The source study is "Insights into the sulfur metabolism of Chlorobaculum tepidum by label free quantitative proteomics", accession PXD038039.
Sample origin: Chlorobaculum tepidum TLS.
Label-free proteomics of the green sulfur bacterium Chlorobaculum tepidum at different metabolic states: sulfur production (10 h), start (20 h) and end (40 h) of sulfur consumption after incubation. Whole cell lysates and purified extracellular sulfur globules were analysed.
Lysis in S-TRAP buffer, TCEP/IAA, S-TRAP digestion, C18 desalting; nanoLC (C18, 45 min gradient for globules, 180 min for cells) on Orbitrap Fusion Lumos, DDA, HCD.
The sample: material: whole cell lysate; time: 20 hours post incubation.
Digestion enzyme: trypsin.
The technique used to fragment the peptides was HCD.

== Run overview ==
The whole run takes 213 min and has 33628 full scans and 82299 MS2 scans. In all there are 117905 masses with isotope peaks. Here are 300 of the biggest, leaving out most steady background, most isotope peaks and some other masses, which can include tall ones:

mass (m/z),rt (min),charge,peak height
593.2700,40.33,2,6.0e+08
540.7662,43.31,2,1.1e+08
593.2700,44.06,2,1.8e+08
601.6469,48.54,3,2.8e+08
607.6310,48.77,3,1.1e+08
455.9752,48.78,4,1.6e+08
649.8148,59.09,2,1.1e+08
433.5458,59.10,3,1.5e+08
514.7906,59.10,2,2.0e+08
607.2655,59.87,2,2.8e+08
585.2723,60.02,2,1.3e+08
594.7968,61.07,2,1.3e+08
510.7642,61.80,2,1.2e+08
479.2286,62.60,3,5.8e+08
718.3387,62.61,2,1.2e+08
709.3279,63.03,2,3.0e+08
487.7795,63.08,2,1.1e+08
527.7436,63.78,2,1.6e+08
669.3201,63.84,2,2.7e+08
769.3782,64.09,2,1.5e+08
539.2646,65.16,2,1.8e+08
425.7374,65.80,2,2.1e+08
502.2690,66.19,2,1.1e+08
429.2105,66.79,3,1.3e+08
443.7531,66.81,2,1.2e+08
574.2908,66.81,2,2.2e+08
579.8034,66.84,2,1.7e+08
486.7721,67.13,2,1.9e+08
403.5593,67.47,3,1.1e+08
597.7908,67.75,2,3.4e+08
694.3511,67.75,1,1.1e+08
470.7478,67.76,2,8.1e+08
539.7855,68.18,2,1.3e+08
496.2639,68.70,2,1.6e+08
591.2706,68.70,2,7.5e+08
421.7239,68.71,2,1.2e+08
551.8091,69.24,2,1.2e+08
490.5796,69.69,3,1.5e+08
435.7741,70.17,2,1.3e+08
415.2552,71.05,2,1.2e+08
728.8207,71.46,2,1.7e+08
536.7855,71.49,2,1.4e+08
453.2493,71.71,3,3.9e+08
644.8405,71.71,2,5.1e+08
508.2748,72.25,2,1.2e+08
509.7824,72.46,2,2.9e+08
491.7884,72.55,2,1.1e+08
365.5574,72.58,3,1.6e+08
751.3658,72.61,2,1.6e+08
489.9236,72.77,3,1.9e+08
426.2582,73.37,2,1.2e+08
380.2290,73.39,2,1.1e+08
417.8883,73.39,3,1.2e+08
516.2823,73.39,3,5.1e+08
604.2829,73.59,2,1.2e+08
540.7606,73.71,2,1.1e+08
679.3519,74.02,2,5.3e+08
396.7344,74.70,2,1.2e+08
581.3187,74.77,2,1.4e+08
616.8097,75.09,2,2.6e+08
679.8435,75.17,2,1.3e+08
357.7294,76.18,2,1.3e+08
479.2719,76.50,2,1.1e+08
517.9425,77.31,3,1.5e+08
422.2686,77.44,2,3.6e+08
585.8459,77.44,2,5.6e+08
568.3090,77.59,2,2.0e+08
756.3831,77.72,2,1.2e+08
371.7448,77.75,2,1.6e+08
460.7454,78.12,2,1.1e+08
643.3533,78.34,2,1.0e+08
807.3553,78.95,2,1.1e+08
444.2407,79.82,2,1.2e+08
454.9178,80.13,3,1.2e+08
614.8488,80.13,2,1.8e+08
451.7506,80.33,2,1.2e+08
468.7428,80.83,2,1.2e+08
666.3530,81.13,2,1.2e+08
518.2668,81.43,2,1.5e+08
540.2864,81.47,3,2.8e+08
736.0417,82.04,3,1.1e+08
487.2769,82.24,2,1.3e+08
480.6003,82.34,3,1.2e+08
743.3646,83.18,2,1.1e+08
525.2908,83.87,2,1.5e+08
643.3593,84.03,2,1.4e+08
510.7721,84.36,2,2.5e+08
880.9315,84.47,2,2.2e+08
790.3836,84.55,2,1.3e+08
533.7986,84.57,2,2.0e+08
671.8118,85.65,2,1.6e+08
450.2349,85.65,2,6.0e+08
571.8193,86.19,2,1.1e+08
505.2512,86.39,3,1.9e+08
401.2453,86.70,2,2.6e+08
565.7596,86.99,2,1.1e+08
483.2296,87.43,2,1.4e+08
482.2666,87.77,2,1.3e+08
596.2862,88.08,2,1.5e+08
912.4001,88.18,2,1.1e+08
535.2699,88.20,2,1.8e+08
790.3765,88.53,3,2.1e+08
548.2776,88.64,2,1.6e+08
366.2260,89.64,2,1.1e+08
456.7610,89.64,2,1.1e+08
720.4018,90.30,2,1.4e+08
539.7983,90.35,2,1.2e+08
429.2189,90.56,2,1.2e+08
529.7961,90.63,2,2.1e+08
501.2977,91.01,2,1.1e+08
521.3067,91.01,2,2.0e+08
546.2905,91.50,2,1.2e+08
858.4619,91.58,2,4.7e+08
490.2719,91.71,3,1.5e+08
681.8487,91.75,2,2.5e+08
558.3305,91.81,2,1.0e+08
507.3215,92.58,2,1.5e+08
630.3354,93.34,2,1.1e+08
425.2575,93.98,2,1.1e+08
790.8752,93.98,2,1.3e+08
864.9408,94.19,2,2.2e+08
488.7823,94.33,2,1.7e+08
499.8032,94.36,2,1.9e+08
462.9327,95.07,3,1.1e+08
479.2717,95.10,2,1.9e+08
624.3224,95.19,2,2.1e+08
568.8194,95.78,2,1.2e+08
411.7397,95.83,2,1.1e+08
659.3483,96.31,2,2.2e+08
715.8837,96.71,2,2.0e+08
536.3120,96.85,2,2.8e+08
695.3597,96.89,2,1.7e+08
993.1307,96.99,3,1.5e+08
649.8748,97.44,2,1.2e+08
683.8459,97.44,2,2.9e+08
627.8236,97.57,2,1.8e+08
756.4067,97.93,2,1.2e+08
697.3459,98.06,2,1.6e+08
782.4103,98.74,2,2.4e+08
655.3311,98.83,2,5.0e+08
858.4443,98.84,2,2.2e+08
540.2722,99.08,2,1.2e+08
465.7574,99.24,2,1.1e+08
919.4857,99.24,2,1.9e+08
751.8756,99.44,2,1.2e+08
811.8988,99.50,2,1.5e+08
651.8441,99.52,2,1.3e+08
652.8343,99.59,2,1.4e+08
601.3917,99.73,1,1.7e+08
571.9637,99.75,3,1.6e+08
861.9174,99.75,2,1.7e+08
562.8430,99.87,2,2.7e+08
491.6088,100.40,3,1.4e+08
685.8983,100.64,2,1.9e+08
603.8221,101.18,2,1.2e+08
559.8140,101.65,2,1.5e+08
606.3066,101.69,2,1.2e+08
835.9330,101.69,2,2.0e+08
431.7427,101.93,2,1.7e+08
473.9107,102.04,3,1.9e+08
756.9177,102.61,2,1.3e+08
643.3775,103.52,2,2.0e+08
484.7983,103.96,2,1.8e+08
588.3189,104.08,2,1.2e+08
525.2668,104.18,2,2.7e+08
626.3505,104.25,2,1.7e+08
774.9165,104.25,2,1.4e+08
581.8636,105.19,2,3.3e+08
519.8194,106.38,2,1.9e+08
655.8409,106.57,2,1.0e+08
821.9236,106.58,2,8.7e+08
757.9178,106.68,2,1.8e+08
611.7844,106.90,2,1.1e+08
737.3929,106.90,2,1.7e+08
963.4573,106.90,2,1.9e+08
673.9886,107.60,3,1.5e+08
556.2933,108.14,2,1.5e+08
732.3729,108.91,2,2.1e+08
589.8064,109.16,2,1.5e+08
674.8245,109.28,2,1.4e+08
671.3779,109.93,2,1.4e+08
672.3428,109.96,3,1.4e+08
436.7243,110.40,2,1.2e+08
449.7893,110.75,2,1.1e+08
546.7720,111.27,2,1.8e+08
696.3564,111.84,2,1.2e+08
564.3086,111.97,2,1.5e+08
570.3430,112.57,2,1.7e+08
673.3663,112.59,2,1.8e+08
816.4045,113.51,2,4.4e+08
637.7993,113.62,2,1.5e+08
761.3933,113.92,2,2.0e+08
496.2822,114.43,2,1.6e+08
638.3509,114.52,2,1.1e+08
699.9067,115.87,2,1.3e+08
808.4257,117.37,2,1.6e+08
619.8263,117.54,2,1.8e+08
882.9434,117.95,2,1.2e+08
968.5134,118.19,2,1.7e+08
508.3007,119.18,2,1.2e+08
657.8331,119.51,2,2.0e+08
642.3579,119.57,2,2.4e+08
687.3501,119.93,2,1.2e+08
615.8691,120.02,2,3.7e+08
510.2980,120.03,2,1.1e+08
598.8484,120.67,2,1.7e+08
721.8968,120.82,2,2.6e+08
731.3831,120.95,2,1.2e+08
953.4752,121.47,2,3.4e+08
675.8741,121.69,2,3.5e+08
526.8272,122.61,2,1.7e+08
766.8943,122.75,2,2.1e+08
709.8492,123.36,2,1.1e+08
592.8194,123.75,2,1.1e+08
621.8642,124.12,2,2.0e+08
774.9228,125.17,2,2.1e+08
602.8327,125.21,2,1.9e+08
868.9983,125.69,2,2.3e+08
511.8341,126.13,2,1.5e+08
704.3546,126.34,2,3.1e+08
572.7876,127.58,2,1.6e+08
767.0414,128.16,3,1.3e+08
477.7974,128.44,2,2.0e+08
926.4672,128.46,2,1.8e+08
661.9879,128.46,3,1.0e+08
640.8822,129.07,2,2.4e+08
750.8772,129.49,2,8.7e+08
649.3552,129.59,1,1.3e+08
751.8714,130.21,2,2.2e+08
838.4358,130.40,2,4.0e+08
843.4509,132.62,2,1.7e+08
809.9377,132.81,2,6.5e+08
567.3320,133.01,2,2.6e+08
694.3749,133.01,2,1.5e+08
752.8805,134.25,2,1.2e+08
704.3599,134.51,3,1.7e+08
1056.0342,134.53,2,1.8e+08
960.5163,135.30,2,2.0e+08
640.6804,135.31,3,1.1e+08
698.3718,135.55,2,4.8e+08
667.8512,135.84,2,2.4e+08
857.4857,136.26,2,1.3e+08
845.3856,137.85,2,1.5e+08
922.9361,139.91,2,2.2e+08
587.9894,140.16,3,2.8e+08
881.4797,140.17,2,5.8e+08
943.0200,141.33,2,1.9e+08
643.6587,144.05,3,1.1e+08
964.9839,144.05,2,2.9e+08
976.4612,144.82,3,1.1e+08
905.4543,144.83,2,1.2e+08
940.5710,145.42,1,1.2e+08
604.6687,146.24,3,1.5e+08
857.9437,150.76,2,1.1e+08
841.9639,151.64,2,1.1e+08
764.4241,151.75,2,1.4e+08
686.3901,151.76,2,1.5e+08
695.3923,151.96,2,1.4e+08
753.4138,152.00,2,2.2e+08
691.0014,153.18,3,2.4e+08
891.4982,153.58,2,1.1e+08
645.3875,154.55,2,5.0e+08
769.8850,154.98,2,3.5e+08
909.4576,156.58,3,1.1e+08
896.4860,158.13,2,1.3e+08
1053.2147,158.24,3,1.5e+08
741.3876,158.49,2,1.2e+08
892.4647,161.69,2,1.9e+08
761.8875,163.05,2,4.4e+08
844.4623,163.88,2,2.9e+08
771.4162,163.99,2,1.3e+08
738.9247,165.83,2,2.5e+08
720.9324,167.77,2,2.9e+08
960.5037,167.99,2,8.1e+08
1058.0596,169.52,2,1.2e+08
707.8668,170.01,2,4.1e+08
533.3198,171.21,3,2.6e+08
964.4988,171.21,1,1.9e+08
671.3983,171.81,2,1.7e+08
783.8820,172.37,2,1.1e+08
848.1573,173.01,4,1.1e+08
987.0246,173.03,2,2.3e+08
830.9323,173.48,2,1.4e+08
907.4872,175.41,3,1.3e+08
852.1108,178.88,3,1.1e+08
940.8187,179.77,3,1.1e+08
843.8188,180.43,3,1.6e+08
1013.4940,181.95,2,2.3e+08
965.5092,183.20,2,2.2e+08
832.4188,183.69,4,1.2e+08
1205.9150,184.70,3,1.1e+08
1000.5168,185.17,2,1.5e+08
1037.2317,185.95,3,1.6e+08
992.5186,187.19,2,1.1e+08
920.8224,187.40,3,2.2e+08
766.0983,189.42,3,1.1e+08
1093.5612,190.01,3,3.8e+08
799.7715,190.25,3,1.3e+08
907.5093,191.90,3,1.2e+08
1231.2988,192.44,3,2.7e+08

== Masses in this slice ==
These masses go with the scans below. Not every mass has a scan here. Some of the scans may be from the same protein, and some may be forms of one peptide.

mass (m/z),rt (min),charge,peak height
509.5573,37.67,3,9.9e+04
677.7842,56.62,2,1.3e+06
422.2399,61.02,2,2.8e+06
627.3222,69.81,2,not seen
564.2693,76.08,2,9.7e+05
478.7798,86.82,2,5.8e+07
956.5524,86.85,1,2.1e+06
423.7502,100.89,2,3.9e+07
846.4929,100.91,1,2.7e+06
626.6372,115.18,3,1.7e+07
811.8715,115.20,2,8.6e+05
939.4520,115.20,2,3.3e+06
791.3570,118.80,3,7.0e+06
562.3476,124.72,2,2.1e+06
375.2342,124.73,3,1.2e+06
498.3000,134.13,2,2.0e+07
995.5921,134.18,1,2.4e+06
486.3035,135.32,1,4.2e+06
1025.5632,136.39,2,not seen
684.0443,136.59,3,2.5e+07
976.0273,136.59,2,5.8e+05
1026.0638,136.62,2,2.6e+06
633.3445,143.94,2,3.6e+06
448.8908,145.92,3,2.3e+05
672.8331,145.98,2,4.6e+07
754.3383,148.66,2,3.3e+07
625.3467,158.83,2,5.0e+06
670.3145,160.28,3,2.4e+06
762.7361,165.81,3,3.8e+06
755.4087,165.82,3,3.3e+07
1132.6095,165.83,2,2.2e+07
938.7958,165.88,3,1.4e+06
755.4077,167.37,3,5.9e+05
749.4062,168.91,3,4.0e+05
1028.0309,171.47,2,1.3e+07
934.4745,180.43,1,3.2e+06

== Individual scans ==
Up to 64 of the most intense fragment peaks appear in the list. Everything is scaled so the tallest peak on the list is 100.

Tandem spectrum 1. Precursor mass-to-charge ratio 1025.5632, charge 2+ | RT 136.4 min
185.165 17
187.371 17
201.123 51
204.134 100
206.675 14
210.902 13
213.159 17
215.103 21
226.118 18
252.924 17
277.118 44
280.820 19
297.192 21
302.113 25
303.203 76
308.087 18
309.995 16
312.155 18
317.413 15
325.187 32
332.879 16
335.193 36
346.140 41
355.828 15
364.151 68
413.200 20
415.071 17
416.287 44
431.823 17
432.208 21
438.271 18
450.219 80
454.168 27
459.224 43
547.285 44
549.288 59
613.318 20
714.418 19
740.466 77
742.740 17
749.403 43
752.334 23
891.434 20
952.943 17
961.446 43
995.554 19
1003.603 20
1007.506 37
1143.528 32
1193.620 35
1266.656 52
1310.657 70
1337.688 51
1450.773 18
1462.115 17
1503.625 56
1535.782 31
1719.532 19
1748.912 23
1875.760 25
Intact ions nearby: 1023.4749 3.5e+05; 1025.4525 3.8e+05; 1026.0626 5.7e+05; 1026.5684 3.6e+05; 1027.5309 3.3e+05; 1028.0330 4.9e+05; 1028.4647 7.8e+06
Proposed peptides:
  VTLSETLLHSNDPGAVLVGK	90%
Annotation: 201.123 is b2; 204.134 is y2; 226.118 is int. PGA; 303.203 is y3; 325.187 is int. PGAV; 416.287 is y4; 438.271 is int. PGAVL; 454.168 is int. HSND; 613.318 is b6-H2O; 740.466 is y8; 1193.620 is y12; 1310.657 is b12; 1535.782 is b15

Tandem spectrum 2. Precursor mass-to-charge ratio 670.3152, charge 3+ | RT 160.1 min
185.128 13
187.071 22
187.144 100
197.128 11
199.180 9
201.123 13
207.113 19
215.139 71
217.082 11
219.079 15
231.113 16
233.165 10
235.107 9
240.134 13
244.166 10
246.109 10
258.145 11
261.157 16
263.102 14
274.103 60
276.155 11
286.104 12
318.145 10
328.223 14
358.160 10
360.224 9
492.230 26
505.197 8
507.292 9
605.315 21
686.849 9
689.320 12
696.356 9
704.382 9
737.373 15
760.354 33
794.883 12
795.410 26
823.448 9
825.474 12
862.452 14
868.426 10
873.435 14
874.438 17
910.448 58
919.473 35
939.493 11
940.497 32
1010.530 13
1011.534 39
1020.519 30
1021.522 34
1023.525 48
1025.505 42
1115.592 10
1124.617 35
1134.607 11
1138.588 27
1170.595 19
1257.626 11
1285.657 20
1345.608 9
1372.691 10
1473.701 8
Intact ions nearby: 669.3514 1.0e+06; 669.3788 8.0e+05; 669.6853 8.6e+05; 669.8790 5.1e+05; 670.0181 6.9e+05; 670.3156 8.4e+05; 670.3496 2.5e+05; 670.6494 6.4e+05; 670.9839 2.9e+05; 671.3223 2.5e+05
Proposed peptides:
  SGEFDTSFLDSFRFEKP	99%
Annotation: 244.166 is y2; 246.109 is a3; 274.103 is b3; 686.849 is y11^2+; 737.373 is y12^2+; 794.883 is y13^2+; 823.448 is y6; 868.426 is y14^2+; 1025.505 is y8; 1138.588 is y9; 1285.657 is y10; 1372.691 is y11
Further peaks fit a co-eluting peptide: TLLAGDFLFVNK [z=2] - 215.139 is b2; 261.157 is y2; 328.223 is b3; 360.224 is y3; 507.292 is y4; 939.493 is y8; 1010.530 is y9

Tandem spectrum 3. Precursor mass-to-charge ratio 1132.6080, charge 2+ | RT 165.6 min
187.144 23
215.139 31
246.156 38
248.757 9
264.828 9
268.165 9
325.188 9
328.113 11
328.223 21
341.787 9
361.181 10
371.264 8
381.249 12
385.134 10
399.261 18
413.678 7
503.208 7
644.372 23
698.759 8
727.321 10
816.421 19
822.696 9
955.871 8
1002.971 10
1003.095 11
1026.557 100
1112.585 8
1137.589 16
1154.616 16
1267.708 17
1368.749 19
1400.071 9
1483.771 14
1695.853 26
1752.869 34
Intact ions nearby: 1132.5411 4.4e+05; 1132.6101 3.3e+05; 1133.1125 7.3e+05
Proposed peptides:
  TILALGPDDTIQPIGDLAVDAR	99%
Annotation: 187.144 is a2; 215.139 is b2; 246.156 is y2; 268.165 is int. LGP; 328.113 is int. PDD; 328.223 is b3; 361.181 is y3; 371.264 is a4; 381.249 is b4-H2O; 385.134 is int. GPDD; 399.261 is b4; 644.372 is y6; 816.421 is y8; 1026.557 is y10; 1137.589 is y11-NH3; 1154.616 is y11; 1267.708 is y12; 1368.749 is y13; 1483.771 is y14; 1695.853 is y16; 1752.869 is y17

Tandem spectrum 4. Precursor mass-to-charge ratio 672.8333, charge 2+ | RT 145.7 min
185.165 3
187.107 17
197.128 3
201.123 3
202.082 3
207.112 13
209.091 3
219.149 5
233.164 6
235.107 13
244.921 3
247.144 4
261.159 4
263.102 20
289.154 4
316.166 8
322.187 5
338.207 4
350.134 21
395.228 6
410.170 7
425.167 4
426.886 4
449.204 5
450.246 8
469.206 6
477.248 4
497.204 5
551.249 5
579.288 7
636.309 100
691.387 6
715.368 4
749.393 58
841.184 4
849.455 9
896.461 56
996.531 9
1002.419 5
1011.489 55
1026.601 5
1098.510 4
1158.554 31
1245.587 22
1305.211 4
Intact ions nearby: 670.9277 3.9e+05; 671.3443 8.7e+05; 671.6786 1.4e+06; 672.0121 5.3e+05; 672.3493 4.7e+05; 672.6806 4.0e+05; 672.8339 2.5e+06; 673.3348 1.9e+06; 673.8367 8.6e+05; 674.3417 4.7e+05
Proposed peptides:
  VSFDFIGEQFR	99%
Annotation: 187.107 is b2; 207.112 is int. SF-CO; 233.164 is int. FI-CO; 235.107 is int. SF; 261.159 is int. FI; 263.102 is int. FD; 316.166 is b3-H2O; 322.187 is y2; 350.134 is int. SFD; 410.170 is int. FDF; 449.204 is b4; 450.246 is y3; 497.204 is int. SFDF; 579.288 is y4; 636.309 is y5; 749.393 is y6; 896.461 is y7; 1011.489 is y8; 1158.554 is y9; 1245.587 is y10

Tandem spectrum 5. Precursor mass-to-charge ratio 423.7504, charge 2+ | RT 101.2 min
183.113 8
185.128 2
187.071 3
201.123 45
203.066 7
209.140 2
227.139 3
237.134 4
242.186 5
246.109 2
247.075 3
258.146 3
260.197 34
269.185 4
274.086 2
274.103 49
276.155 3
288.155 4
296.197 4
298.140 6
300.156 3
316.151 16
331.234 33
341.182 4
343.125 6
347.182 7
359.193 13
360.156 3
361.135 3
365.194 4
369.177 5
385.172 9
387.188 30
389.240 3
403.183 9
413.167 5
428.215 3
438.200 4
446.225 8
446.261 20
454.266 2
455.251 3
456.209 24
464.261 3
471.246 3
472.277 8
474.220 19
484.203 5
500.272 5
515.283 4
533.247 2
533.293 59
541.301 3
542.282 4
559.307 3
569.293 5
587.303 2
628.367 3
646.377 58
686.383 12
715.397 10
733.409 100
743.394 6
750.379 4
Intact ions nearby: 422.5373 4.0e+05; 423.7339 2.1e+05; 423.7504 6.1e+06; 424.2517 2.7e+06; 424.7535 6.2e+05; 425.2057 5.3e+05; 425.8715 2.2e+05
Proposed peptides:
  LSLSDALK	99%
Annotation: 183.113 is b2-H2O; 185.128 is int. AL; 187.071 is int. DA; 201.123 is b2; 203.066 is int. SD; 242.186 is y2-H2O; 258.146 is y5-H2O^2+; 260.197 is y2; 274.103 is int. SDA; 288.155 is int. SLS; 296.197 is b3-H2O; 298.140 is int. LSD-H2O; 300.156 is int. DAL; 316.151 is int. LSD; 331.234 is y3; 387.188 is int. LSDA; 403.183 is int. SLSD; 446.261 is y4; 515.283 is y5-H2O; 533.293 is y5; 559.307 is a6; 569.293 is b6-H2O; 587.303 is b6; 628.367 is y6-H2O; 646.377 is y6; 715.397 is y7-H2O; 733.409 is y7

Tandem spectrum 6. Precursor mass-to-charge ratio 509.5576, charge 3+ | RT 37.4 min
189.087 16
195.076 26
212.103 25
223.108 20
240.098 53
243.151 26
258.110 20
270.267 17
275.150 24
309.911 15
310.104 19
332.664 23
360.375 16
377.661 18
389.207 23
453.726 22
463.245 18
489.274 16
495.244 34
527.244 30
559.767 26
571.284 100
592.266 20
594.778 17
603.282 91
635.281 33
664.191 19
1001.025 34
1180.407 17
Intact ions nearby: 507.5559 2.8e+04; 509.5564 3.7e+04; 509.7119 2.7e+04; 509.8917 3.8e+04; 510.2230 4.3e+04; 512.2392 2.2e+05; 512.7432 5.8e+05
Proposed peptides:
  EQSEM[Oxidation]EIDM[Oxidation]ARR	99%
Annotation: 240.098 is b2-H2O; 243.151 is y4-CH4SO^2+; 258.110 is b2; 275.150 is y4^2+; 332.664 is y5^2+; 389.207 is y6^2+; 453.726 is y7^2+; 495.244 is y8-CH4SO^2+; 527.244 is y8^2+; 603.282 is y10-CH4SO^2+; 635.281 is y10^2+

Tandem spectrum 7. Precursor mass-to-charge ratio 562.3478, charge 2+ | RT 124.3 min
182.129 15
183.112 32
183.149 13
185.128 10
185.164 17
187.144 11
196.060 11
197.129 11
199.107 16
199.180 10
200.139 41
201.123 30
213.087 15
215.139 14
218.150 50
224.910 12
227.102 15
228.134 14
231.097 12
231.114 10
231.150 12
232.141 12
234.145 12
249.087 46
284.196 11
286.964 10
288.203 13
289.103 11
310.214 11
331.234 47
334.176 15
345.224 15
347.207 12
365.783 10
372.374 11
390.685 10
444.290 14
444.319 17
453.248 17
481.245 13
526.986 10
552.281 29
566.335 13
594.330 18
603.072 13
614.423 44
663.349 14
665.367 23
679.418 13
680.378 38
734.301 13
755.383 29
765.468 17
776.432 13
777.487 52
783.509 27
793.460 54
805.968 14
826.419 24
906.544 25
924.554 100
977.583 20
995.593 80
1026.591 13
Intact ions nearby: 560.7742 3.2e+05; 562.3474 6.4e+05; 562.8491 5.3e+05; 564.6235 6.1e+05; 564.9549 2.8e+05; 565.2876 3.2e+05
Proposed peptides:
  KAFYGLILAK	99%
Annotation: 182.129 is b2-H2O; 183.112 is b2-NH3; 185.128 is int. LA; 200.139 is b2; 201.123 is y2-NH3; 218.150 is y2; 284.196 is int. GLI; 331.234 is y3; 334.176 is int. YGL; 347.207 is b3; 444.319 is y4; 481.245 is int. FYGL; 614.423 is y6; 663.349 is b6-NH3; 680.378 is b6; 765.468 is a7; 776.432 is b7-NH3; 777.487 is y7; 793.460 is b7; 906.544 is b8; 924.554 is y8; 977.583 is b9; 995.593 is y9

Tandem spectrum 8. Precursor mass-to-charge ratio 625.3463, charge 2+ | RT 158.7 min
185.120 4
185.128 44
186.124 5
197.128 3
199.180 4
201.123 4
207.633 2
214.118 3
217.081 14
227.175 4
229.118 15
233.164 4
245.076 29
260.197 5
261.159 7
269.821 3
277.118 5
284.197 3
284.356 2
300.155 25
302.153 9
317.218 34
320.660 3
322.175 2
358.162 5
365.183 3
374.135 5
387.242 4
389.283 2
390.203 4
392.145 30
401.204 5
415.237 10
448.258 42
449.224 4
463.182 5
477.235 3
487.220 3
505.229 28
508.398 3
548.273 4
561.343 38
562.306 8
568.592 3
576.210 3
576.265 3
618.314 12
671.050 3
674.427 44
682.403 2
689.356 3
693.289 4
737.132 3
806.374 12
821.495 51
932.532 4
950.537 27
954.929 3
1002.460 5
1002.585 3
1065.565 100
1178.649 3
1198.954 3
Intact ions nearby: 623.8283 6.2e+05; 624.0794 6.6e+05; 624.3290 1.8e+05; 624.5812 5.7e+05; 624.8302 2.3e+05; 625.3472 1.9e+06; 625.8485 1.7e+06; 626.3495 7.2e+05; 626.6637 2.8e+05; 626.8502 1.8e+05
Proposed peptides:
  ALDEFIIMGIK	99%
Annotation: 185.128 is b2; 199.180 is int. II-CO; 201.123 is int. LD-CO; 217.081 is int. DE-CO; 227.175 is int. II; 229.118 is int. LD; 233.164 is int. FI-CO; 245.076 is int. DE; 260.197 is y2; 261.159 is int. FI; 277.118 is int. EF; 300.155 is b3; 302.153 is int. IMG; 317.218 is y3; 358.162 is int. LDE; 374.135 is int. DEF-H2O; 390.203 is int. EFI; 392.145 is int. DEF; 415.237 is int. IIMG; 448.258 is y4; 505.229 is int. LDEF; 548.273 is a5; 561.343 is y5; 576.265 is b5; 674.427 is y6; 689.356 is b6; 821.495 is y7; 932.532 is y8-H2O; 950.537 is y8; 1065.565 is y9; 1178.649 is y10

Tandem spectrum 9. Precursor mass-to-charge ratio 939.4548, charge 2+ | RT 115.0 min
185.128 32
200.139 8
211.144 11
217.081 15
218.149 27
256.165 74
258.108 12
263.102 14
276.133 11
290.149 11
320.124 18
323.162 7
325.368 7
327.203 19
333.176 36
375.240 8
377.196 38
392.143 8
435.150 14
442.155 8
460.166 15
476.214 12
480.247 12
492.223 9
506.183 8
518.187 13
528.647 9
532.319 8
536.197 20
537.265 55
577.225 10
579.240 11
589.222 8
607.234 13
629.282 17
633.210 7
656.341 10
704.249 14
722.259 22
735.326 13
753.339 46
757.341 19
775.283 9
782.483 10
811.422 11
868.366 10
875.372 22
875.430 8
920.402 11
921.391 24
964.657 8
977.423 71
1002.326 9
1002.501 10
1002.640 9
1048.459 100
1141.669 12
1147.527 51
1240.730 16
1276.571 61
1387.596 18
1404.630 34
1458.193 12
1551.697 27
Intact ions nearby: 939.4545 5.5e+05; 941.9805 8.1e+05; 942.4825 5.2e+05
Proposed peptides:
  ALAAFQEVAGYQHDMAR	99%
Annotation: 185.128 is b2; 256.165 is b3; 258.108 is int. QE; 276.133 is int. FQ; 290.149 is int. AAF; 327.203 is b4; 377.196 is y3; 476.214 is int. AFQE; 492.223 is y4; 629.282 is y5; 757.341 is y6; 920.402 is y7; 977.423 is y8; 1048.459 is y9; 1147.527 is y10; 1276.571 is y11; 1387.596 is y12-NH3; 1404.630 is y12; 1551.697 is y13

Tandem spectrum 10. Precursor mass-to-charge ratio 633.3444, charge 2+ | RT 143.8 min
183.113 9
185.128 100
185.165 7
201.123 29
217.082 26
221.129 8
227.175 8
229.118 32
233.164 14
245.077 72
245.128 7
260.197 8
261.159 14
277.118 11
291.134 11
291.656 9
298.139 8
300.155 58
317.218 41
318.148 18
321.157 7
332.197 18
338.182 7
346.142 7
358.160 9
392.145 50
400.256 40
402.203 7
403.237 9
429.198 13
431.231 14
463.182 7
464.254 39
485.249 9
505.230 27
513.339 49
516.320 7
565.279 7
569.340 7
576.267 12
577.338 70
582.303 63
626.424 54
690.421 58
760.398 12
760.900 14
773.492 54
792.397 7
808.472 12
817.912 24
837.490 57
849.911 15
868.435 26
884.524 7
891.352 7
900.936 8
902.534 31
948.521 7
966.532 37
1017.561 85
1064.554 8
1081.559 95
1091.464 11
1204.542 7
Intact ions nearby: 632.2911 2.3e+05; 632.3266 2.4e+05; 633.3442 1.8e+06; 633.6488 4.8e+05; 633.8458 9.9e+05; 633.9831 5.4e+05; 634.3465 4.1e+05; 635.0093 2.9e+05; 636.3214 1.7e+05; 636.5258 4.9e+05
Compared with scan 8, the neutral mass is about 16.00 Da heavier. Recurring here: scan 8's b2, b3, b5, y2 and y3. Moved by the same mass: that scan's y4 to 464.254, y5 to 577.338, y6 to 690.421, y7 to 837.490, y8 to 966.532.
Proposed peptides:
  ALDEFIIM[Oxidation]GIK	99%
Annotation: 185.128 is b2; 260.197 is y2; 300.155 is b3; 317.218 is y3; 318.148 is int. IM[Oxidation]G; 358.160 is int. LDE; 392.145 is int. DEF; 400.256 is y4-CH4SO; 429.198 is b4; 431.231 is int. IIM[Oxidation]G; 464.254 is y4; 505.230 is int. LDEF; 513.339 is y5-CH4SO; 576.267 is b5; 577.338 is y5; 626.424 is y6-CH4SO; 690.421 is y6; 773.492 is y7-CH4SO; 837.490 is y7; 902.534 is y8-CH4SO; 948.521 is y8-H2O; 966.532 is y8; 1017.561 is y9-CH4SO; 1081.559 is y9
Further peaks fit a co-eluting peptide: VTDIM[Oxidation]RDEDLLPFYR [z=3] - 201.123 is b2; 338.182 is y2; 485.249 is y3; 582.303 is y4; 808.472 is y6; 1091.464 is b9

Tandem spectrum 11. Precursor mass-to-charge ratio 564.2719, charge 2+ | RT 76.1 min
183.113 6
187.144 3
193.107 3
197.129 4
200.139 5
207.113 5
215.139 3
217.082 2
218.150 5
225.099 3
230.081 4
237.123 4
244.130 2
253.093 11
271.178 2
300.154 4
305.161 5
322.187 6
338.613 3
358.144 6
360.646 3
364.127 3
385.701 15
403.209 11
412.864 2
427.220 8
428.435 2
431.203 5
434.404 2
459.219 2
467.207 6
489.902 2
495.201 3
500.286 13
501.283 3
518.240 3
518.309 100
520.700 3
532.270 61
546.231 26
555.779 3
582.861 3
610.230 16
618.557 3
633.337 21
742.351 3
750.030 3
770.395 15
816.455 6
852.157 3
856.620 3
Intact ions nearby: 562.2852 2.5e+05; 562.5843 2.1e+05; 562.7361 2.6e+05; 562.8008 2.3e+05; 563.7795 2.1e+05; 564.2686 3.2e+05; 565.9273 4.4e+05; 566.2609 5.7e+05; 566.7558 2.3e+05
Proposed peptides:
  [Gln->pyro-Glu]-QVM[Oxidation]HDPVFR	90%
Annotation: 183.113 is a2; 197.129 is int. PV; 225.099 is int. HD-CO; 253.093 is int. HD; 305.161 is y2-NH3; 322.187 is y2; 358.144 is b3; 385.701 is y6^2+; 427.220 is y7-CH4SO^2+; 431.203 is b4-CH4SO; 459.219 is y7^2+; 467.207 is a4; 495.201 is b4; 501.283 is y4-NH3; 518.309 is y4; 532.270 is prec-CH4SO^2+; 546.231 is b5-CH4SO; 610.230 is b5; 633.337 is y5; 742.351 is b7-CH4SO; 770.395 is y6

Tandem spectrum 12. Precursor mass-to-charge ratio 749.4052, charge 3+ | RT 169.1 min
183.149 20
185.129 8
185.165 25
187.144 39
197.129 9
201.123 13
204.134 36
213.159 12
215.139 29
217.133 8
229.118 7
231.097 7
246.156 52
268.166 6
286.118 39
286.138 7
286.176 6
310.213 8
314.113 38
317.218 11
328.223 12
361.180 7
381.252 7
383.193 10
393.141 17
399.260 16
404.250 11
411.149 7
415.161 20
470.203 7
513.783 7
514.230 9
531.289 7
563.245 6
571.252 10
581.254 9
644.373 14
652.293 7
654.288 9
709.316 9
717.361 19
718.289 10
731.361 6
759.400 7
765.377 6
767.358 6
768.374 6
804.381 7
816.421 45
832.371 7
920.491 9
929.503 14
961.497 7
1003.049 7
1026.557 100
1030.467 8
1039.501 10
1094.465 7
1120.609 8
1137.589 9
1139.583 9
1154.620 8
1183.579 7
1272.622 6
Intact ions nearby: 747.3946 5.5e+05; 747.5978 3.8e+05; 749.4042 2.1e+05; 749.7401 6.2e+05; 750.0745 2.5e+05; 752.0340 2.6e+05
Proposed peptides: none found

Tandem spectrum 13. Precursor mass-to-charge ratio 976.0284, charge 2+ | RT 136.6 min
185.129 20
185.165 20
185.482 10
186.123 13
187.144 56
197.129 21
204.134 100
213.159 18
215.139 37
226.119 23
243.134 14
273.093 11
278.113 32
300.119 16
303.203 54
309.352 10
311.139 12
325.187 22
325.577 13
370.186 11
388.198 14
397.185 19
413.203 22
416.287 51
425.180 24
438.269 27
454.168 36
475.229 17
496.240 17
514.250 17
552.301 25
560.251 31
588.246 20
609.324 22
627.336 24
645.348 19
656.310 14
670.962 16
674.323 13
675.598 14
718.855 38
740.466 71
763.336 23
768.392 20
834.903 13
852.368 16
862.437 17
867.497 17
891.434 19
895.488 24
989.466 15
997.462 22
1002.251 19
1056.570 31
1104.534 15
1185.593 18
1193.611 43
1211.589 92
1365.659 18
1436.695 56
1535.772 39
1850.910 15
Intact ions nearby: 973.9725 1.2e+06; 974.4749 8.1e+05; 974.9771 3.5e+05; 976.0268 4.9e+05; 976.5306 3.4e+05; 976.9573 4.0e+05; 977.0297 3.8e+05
Against scan 1, the neutral mass is about 99.07 Da lighter. Recurring here: scan 1's y2, y3, y4 and y8. Shifted by that mass: that scan's b12 to 1211.589 (b11 here), b15 to 1436.695 (b14 here).
Proposed peptides:
  TLSETLLHSNDPGAVLVGK	99%
Annotation: 185.165 is int. VL-CO; 186.123 is y2-H2O; 187.144 is a2; 197.129 is b2-H2O; 204.134 is y2; 213.159 is int. VL; 215.139 is b2; 226.119 is int. PGA; 303.203 is y3; 325.187 is int. PGAV; 413.203 is b4-H2O; 416.287 is y4; 438.269 is int. PGAVL; 454.168 is int. HSND; 514.250 is b5-H2O; 627.336 is b6-H2O; 645.348 is b6; 674.323 is b13-H2O^2+; 718.855 is b14^2+; 740.466 is y8; 768.392 is b15^2+; 867.497 is a8; 895.488 is b8; 1056.570 is y11; 1211.589 is b11; 1365.659 is b13; 1436.695 is b14; 1535.772 is b15

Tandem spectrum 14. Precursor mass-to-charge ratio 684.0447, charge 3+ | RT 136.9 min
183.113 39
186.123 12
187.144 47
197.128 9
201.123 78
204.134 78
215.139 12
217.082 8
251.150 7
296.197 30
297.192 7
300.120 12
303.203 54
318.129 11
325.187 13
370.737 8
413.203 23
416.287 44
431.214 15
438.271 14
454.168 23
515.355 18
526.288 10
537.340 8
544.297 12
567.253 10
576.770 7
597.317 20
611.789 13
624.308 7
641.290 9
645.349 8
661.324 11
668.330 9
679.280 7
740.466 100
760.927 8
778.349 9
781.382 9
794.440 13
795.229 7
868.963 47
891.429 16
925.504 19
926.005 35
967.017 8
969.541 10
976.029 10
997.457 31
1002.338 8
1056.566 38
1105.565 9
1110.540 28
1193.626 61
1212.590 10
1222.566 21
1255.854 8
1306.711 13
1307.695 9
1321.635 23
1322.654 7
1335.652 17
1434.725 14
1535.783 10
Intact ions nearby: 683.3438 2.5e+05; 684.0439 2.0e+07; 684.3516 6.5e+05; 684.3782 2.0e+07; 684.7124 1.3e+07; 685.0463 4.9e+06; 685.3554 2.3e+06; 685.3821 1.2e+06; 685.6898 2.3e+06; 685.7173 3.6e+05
The same neutral mass as scan 1, at another charge. The peaks in common include that scan's b2, b15, y2, y3, y4, y8 and y12.
Proposed peptides:
  VTLSETLLHSNDPGAVLVGK	99%
Annotation: 183.113 is b2-H2O; 186.123 is y2-H2O; 187.144 is int. TL-CO; 197.128 is int. TL-H2O; 201.123 is b2; 204.134 is y2; 215.139 is int. TL; 217.082 is int. SE; 251.150 is int. LH; 296.197 is b3-H2O; 300.120 is int. SET-H2O; 303.203 is y3; 318.129 is int. SET; 325.187 is int. PGAV; 370.737 is y8^2+; 416.287 is y4; 431.214 is int. TLSE; 438.271 is int. PGAVL; 454.168 is int. HSND; 515.355 is y5; 537.340 is int. PGAVLV; 597.317 is y12^2+; 645.349 is y13-NH3^2+; 740.466 is y8; 760.927 is y15^2+; 868.963 is y17^2+; 925.504 is y18^2+; 926.005 is y18^2+ iso1; 967.017 is y19-H2O^2+; 969.541 is y10; 976.029 is y19^2+; 1056.566 is y11; 1193.626 is y12; 1306.711 is y13; 1535.783 is b15

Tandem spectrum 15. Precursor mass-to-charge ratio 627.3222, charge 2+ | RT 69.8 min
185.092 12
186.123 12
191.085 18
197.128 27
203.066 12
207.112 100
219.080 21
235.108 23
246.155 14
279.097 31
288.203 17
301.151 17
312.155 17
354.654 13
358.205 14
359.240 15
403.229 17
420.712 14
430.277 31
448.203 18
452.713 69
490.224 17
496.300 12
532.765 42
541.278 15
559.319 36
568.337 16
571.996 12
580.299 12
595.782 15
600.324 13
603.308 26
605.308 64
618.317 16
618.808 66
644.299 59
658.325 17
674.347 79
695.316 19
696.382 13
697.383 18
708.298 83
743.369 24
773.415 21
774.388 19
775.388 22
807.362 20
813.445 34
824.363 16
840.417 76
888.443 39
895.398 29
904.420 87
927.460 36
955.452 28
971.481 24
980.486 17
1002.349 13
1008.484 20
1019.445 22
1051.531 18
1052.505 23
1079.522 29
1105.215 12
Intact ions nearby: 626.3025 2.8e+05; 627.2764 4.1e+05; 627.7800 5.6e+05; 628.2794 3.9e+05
Proposed peptides:
  TAHNRDEAIAR	99%
Annotation: 246.155 is y2; 359.240 is y3; 430.277 is y4; 448.203 is b8^2+; 532.765 is y9-NH3^2+; 541.278 is y9^2+; 559.319 is y5; 580.299 is b5; 618.317 is prec-H2O^2+; 618.808 is prec-NH3^2+; 674.347 is y6; 695.316 is b6; 824.363 is b7; 895.398 is b8; 927.460 is y8-NH3; 980.486 is a9; 1008.484 is b9; 1051.531 is a10; 1079.522 is b10

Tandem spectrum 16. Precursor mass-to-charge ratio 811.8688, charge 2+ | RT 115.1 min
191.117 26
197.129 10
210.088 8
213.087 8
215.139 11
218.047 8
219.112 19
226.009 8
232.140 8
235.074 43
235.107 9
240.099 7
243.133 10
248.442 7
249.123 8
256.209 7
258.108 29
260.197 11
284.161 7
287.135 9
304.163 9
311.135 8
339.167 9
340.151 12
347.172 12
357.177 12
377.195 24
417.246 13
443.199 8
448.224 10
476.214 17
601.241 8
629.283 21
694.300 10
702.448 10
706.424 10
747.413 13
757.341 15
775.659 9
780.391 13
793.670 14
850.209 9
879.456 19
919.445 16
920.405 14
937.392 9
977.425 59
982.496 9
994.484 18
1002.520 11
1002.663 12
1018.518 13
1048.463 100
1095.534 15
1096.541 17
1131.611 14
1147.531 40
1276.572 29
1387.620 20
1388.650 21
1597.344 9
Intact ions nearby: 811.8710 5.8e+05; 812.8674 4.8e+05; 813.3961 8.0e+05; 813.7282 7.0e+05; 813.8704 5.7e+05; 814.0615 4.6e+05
Against scan 9, the neutral mass is about 255.17 Da lighter. The two peak together, so the shorter may have broken off the longer in the ion source. Shared peaks include scan 9's y3, y5, y6, y7, y8, y9, y10 and y11.
Proposed peptides:
  AFQEVAGYQHDMAR	99%
Annotation: 191.117 is a2; 219.112 is b2; 240.099 is int. QE-H2O; 258.108 is int. QE; 339.167 is int. QEV-H2O; 347.172 is b3; 357.177 is int. QEV; 377.195 is y3; 476.214 is b4; 629.283 is y5; 694.300 is y12-NH3^2+; 757.341 is y6; 920.405 is y7; 977.425 is y8; 1048.463 is y9; 1147.531 is y10; 1276.572 is y11

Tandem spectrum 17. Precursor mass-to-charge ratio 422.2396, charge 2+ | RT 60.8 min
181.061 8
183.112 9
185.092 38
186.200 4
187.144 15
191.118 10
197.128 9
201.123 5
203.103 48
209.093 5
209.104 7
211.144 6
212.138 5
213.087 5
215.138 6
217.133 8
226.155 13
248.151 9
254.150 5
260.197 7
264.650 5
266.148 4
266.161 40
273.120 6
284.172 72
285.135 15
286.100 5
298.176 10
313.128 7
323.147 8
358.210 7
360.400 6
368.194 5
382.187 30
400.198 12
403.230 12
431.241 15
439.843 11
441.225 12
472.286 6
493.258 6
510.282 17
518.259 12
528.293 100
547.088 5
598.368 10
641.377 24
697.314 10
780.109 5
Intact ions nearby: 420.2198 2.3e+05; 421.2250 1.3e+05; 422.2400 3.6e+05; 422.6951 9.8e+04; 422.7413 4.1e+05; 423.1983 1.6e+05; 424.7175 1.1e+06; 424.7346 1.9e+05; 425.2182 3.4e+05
Proposed peptides:
  TTIPFHK	99%
Annotation: 185.092 is b2-H2O; 187.144 is int. TI-CO; 197.128 is int. TI-H2O; 203.103 is b2; 211.144 is int. IP; 215.138 is int. TI; 264.650 is y4^2+; 266.161 is y2-H2O; 284.172 is y2; 285.135 is int. FH; 298.176 is b3-H2O; 358.210 is int. IPF; 382.187 is int. PFH; 431.241 is y3; 510.282 is y4-H2O; 528.293 is y4; 641.377 is y5

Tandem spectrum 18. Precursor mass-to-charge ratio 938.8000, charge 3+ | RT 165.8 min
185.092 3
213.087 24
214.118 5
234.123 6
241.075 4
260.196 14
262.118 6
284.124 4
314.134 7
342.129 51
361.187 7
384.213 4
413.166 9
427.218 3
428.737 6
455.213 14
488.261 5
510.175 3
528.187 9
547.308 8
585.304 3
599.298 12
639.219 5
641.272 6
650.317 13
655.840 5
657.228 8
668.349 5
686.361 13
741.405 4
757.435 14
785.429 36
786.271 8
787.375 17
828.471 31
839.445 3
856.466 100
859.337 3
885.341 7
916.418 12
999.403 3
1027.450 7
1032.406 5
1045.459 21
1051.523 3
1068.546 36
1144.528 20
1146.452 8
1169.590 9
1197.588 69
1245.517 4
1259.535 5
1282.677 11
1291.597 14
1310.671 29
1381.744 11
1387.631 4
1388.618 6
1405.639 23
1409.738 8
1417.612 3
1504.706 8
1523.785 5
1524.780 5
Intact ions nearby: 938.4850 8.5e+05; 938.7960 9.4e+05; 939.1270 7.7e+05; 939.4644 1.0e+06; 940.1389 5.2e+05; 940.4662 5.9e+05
Proposed peptides: none found

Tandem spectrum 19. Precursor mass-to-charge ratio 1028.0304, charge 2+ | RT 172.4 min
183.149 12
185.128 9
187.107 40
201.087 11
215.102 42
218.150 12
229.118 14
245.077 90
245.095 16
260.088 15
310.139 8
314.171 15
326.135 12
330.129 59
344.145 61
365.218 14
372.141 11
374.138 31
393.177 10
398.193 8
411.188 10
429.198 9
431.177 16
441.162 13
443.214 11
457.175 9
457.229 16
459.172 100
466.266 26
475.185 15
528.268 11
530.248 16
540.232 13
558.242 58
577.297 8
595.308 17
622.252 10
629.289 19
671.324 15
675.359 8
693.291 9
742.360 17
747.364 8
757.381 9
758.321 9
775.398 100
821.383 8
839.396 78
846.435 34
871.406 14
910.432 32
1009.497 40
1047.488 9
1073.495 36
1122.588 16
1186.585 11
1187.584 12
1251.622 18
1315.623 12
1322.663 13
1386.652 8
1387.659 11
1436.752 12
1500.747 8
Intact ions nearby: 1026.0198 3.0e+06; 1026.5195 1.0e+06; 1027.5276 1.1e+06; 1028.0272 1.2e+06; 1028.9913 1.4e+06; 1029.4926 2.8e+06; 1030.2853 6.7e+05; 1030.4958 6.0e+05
Proposed peptides: none found
A peptide near this m/z would explain some peaks: DVDEVIAEIYAPM[Oxidation]ETFAK [z=2] - 215.102 is b2; 218.150 is y2; 330.129 is b3; 365.218 is y3; 459.172 is b4; 466.266 is y4; 558.242 is b5; 595.308 is y5; 671.324 is b6; 742.360 is b7; 839.396 is y7; 871.406 is b8; 910.432 is y8; 1073.495 is y9; 1186.585 is y10; 1315.623 is y11; 1386.652 is y12

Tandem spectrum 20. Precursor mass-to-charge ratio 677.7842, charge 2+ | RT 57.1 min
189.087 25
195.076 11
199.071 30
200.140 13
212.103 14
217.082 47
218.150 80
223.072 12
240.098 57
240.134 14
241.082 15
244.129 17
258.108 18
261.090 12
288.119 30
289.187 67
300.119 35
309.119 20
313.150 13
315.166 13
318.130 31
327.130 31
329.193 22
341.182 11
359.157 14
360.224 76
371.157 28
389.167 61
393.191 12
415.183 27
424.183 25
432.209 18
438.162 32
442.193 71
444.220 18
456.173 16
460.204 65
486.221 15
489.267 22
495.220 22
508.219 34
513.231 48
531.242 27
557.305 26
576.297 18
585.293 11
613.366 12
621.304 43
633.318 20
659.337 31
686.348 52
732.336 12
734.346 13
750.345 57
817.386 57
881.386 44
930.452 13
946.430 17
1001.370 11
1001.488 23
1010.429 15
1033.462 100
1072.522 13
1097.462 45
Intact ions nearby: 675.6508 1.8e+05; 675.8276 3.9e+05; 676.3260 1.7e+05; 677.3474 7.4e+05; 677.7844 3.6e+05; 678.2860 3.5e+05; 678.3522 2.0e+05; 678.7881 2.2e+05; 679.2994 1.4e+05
Proposed peptides:
  EQSEMEIDM[Oxidation]AR	99%
Annotation: 240.098 is b2-H2O; 241.082 is b2-NH3; 258.108 is b2; 327.130 is b3-H2O; 329.193 is y3-CH4SO; 393.191 is y3; 444.220 is y4-CH4SO; 456.173 is b4-H2O; 508.219 is y4; 557.305 is y5-CH4SO; 621.304 is y5; 686.348 is y6-CH4SO; 732.336 is y6-H2O; 750.345 is y6; 817.386 is y7-CH4SO; 881.386 is y7; 946.430 is y8-CH4SO; 1010.429 is y8; 1033.462 is y9-CH4SO; 1097.462 is y9

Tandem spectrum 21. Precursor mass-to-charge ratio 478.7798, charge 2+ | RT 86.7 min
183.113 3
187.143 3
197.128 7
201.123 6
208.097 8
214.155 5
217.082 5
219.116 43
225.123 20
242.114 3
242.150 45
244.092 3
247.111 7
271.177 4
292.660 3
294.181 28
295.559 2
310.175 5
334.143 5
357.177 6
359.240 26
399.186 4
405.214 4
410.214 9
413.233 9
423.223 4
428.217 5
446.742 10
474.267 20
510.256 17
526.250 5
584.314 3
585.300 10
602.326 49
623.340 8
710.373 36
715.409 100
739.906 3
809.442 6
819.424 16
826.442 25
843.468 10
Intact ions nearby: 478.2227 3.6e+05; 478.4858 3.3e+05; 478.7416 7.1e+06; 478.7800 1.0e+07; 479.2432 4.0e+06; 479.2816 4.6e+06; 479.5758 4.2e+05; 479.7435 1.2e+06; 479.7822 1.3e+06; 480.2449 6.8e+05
Proposed peptides:
  LQIQDAIR	99%
Annotation: 214.155 is a2; 225.123 is b2-NH3; 242.150 is b2; 244.092 is int. QD; 271.177 is y2-NH3; 292.660 is y5-H2O^2+; 357.177 is int. IQD; 359.240 is y3; 413.233 is y7-H2O^2+; 428.217 is int. IQDA; 474.267 is y4; 584.314 is y5-H2O; 585.300 is y5-NH3; 602.326 is y5; 715.409 is y6; 826.442 is y7-NH3; 843.468 is y7
Further peaks fit a co-eluting peptide: M[Oxidation]VSLSEFK [z=2] - 247.111 is b2; 294.181 is y2; 334.143 is b3; 423.223 is y3; 510.256 is y4; 623.340 is y5; 710.373 is y6; 809.442 is y7

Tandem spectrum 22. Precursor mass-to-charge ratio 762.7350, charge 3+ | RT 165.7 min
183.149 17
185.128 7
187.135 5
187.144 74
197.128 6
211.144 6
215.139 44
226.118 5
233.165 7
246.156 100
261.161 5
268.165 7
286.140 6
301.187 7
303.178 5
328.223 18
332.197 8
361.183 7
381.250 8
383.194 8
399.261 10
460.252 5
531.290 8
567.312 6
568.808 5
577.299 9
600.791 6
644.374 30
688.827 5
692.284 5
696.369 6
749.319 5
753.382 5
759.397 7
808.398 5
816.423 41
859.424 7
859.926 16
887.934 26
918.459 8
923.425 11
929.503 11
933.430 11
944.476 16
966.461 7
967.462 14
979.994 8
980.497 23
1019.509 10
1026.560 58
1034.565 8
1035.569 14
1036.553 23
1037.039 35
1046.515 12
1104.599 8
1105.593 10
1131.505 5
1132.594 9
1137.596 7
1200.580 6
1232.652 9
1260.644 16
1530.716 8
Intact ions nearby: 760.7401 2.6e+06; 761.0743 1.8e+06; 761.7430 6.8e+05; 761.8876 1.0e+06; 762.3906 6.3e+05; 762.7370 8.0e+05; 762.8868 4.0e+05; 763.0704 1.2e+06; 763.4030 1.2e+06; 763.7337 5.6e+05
Against scan 3, this peptide measures about 21.98 Da heavier. Shared peaks include that scan's b2, b3, b4, y2, y3, y6, y8 and y10.
Proposed peptides:
  TILALGPDDTIQPIGDLAVDAR with a sodium ion in place of a proton (+21.982 Da) (unlocalised)	90%
Annotation: 183.149 is int. PI-CO; 185.128 is int. LA; 187.144 is a2; 197.128 is b2-H2O; 211.144 is int. PI; 215.139 is b2; 226.118 is int. QP; 246.156 is y2; 268.165 is int. LGP; 286.140 is int. IGD; 328.223 is b3; 361.183 is y3; 381.250 is b4-H2O; 383.194 is int. LGPD; 399.261 is b4; 460.252 is y4; 531.290 is y5; 567.312 is int. PIGDLA; 568.808 is y11-H2O^2+; 644.374 is y6; 692.284 is int. PDD[Cation:Na]TIQ; 753.382 is y14^2+; 759.397 is y7; 816.423 is y8; 859.424 is y16^2+; 887.934 is y17^2+; 918.459 is b9; 929.503 is y9; 944.476 is y18^2+; 979.994 is y19^2+; 1019.509 is b10; 1026.560 is y10; 1104.599 is a11; 1105.593 is a11 iso1; 1132.594 is b11; 1137.596 is y11-NH3; 1232.652 is a12; 1260.644 is b12

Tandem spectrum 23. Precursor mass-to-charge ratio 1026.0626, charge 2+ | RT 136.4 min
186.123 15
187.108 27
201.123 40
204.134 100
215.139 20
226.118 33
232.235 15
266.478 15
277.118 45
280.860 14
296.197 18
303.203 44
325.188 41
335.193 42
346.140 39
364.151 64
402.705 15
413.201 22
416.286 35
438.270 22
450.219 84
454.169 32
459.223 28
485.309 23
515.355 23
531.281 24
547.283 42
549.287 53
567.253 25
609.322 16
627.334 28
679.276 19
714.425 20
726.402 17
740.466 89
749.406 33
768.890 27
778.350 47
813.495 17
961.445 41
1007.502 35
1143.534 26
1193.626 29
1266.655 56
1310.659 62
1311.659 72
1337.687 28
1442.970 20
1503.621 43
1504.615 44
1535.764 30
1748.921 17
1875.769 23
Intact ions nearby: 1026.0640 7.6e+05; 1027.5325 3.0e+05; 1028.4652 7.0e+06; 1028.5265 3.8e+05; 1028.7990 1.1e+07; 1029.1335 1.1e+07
Proposed peptides:
  VTLSETLLHSNDPGAVLVGK picked at isotope +1	90%
Annotation: 186.123 is y2-H2O; 187.108 is y2-NH3; 201.123 is b2; 204.134 is y2; 226.118 is int. PGA; 296.197 is b3-H2O; 303.203 is y3; 325.188 is int. PGAV; 416.286 is y4; 438.270 is int. PGAVL; 454.169 is int. HSND; 515.355 is y5; 726.402 is b7-H2O; 740.466 is y8; 1193.626 is y12; 1310.659 is b12; 1311.659 is b12 iso1; 1535.764 is b15

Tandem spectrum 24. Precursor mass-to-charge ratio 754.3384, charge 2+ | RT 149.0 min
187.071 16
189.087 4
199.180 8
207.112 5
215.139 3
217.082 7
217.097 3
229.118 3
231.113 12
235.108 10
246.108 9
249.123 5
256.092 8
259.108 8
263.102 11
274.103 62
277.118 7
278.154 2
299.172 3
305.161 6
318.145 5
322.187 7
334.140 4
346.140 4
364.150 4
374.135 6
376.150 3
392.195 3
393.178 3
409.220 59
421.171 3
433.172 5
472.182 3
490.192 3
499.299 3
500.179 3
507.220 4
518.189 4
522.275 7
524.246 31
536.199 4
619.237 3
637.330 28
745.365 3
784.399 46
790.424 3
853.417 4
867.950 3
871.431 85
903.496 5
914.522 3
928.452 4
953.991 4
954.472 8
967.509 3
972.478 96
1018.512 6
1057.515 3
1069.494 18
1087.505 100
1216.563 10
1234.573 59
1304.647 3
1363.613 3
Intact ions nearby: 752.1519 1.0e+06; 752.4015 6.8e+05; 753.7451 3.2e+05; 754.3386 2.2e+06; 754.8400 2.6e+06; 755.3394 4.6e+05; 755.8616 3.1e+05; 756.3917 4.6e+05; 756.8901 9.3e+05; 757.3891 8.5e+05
Against scan 2, this peptide measures about 501.26 Da lighter. Recurring here: that scan's b3. Shifted by that mass: that scan's y6 to 322.187 (y2 here), y8 to 524.246 (y4 here), y9 to 637.330 (y5 here), y10 to 784.399 (y6 here), y11 to 871.431 (y7 here).
Proposed peptides:
  SGEFDTSFLDSFR	99%
Annotation: 187.071 is int. GE; 189.087 is int. TS; 207.112 is int. SF-CO; 217.082 is int. DT; 217.097 is int. SF-H2O; 229.118 is int. LD; 235.108 is int. SF; 246.108 is a3; 249.123 is int. EF-CO; 256.092 is b3-H2O; 259.108 is int. EF-H2O; 263.102 is int. FD; 274.103 is b3; 277.118 is int. EF; 305.161 is y2-NH3; 322.187 is y2; 334.140 is int. GEF; 346.140 is int. FDT-H2O; 364.150 is int. FDT; 392.195 is y3-NH3; 393.178 is a4; 409.220 is y3; 421.171 is b4; 507.220 is y4-NH3; 518.189 is b5-H2O; 524.246 is y4; 536.199 is b5; 619.237 is b6-H2O; 637.330 is y5; 784.399 is y6; 853.417 is y7-H2O; 871.431 is y7; 954.472 is y8-H2O; 972.478 is y8; 1069.494 is y9-H2O; 1087.505 is y9; 1216.563 is y10-H2O; 1234.573 is y10; 1363.613 is y11

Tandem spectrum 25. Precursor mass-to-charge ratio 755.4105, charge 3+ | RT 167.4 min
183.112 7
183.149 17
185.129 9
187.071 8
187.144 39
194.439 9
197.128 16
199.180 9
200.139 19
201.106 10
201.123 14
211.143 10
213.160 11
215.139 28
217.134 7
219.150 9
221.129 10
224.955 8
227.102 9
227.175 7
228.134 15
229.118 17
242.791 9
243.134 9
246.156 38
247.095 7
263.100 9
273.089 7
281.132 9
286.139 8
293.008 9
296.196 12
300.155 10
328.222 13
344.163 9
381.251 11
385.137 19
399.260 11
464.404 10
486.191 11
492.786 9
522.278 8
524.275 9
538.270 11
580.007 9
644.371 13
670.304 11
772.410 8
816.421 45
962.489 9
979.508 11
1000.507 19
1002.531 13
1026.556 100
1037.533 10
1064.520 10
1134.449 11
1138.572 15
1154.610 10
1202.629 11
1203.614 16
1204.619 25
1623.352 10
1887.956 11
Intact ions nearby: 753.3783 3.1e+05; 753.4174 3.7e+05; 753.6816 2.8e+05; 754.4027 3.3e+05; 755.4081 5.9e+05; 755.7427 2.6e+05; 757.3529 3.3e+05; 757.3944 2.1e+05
The same neutral mass as scan 3, in a different charge state, but 2 min later. The peaks in common include scan 3's b2, b3, b4, y2, y6, y8, y10 and y11.
Proposed peptides:
  TILALGPDDTIQPIGDLAVDAR	90%
Annotation: 187.144 is a2; 197.128 is b2-H2O; 215.139 is b2; 246.156 is y2; 286.139 is int. IGD; 300.155 is int. DLA; 328.222 is b3; 381.251 is b4-H2O; 385.137 is int. GPDD; 399.260 is b4; 644.371 is y6; 670.304 is int. PDDTIQ; 816.421 is y8; 979.508 is b10-H2O; 1026.556 is y10; 1154.610 is y11

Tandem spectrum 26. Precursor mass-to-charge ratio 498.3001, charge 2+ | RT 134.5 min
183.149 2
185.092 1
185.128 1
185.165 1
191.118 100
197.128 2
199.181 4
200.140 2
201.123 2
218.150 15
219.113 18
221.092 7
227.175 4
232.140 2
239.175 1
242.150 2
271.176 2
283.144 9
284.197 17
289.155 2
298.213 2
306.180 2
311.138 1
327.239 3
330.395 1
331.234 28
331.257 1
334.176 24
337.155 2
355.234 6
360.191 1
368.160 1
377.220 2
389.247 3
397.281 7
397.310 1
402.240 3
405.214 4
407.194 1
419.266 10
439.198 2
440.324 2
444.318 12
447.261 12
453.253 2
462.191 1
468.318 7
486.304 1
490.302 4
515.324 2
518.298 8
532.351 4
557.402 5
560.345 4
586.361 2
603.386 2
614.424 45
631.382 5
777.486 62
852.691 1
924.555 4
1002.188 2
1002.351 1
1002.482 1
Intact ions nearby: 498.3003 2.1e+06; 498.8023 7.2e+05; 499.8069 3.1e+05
Against scan 7, this peptide measures about 128.10 Da lighter. Shared peaks include that scan's y2, y3, y4, y6, y7 and y8. Shifted by that mass: scan 7's b3 to 219.113 (b2 here).
Proposed peptides:
  AFYGLILAK	99%
Annotation: 185.128 is int. LA; 191.118 is a2; 199.181 is int. LI-CO; 200.140 is y2-H2O; 201.123 is y2-NH3; 218.150 is y2; 219.113 is b2; 221.092 is int. YG; 227.175 is int. LI; 283.144 is int. FY-CO; 284.197 is int. GLI; 298.213 is int. ILA; 311.138 is int. FY; 331.234 is y3; 334.176 is int. YGL; 368.160 is int. FYG; 389.247 is y7^2+; 397.281 is int. GLIL; 439.198 is b4; 444.318 is y4; 447.261 is int. YGLI; 557.402 is y5; 614.424 is y6; 777.486 is y7; 924.555 is y8

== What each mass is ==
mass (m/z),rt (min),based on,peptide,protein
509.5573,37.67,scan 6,EQSEM[Oxidation]EIDM[Oxidation]ARR,"LipD protein, putative (Q8KAV2)"
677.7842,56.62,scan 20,EQSEMEIDM[Oxidation]AR,"LipD protein, putative (Q8KAV2)"
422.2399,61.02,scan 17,TTIPFHK,accC
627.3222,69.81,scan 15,TAHNRDEAIAR,accC
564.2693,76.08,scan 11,[Gln->pyro-Glu]-QVM[Oxidation]HDPVFR,accC
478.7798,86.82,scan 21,LQIQDAIR,"LipD protein, putative (Q8KAV2)"
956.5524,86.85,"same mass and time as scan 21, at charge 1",LQIQDAIR,"LipD protein, putative (Q8KAV2)"
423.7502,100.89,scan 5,LSLSDALK,"LipD protein, putative (Q8KAV2)"
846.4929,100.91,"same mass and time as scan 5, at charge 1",LSLSDALK,"LipD protein, putative (Q8KAV2)"
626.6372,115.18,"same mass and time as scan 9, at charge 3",ALAAFQEVAGYQHDMAR,"LipD protein, putative (Q8KAV2)"
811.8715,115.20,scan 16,AFQEVAGYQHDMAR,"LipD protein, putative (Q8KAV2)"
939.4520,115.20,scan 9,ALAAFQEVAGYQHDMAR,"LipD protein, putative (Q8KAV2)"
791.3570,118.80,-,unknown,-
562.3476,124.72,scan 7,KAFYGLILAK,"LipD protein, putative (Q8KAV2)"
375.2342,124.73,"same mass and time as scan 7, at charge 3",KAFYGLILAK,"LipD protein, putative (Q8KAV2)"
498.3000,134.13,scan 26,AFYGLILAK,"LipD protein, putative (Q8KAV2)"
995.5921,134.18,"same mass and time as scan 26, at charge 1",AFYGLILAK,"LipD protein, putative (Q8KAV2)"
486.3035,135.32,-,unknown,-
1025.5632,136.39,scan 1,VTLSETLLHSNDPGAVLVGK,"LipD protein, putative (Q8KAV2)"
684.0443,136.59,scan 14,VTLSETLLHSNDPGAVLVGK,"LipD protein, putative (Q8KAV2)"
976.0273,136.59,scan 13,TLSETLLHSNDPGAVLVGK,"LipD protein, putative (Q8KAV2)"
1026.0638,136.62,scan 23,VTLSETLLHSNDPGAVLVGK picked at isotope +1,"LipD protein, putative (Q8KAV2)"
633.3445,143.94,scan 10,ALDEFIIM[Oxidation]GIK,accC
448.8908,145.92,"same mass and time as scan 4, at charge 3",VSFDFIGEQFR,"LipD protein, putative (Q8KAV2)"
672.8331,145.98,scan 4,VSFDFIGEQFR,"LipD protein, putative (Q8KAV2)"
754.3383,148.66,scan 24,SGEFDTSFLDSFR,accC
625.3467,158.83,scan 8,ALDEFIIMGIK,accC
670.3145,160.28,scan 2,SGEFDTSFLDSFRFEKP,accC
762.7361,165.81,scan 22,"TILALGPDDTIQPIGDLAVDAR, carrying a sodium ion in place of a proton (+21.982 Da) at an undetermined site","LipD protein, putative (Q8KAV2)"
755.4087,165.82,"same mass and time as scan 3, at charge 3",TILALGPDDTIQPIGDLAVDAR,"LipD protein, putative (Q8KAV2)"
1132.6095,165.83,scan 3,TILALGPDDTIQPIGDLAVDAR,"LipD protein, putative (Q8KAV2)"
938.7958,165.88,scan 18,unknown,-
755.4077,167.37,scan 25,TILALGPDDTIQPIGDLAVDAR,"LipD protein, putative (Q8KAV2)"
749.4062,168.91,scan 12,unknown,-
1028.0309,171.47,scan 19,unknown,-
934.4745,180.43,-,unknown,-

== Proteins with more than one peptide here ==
- Scans 1, 3, 4, 5, 6, 7, 9, 13, 14, 16, 20, 21, 22, 23, 25 and 26: 12 peptides of LipD protein, putative (CT2049, Q8KAV2). These scans cover residues 30-37, 71-90, 170-179, 228-235, 243-264, 282-298, 365-376 and 397-407 of its 450 residues.
- Scans 2, 8, 10, 11, 15, 17 and 24: 6 peptides of Biotin carboxylase (accC, Q8KG13). These scans cover residues 390-400 and 404-447 of its 447 residues.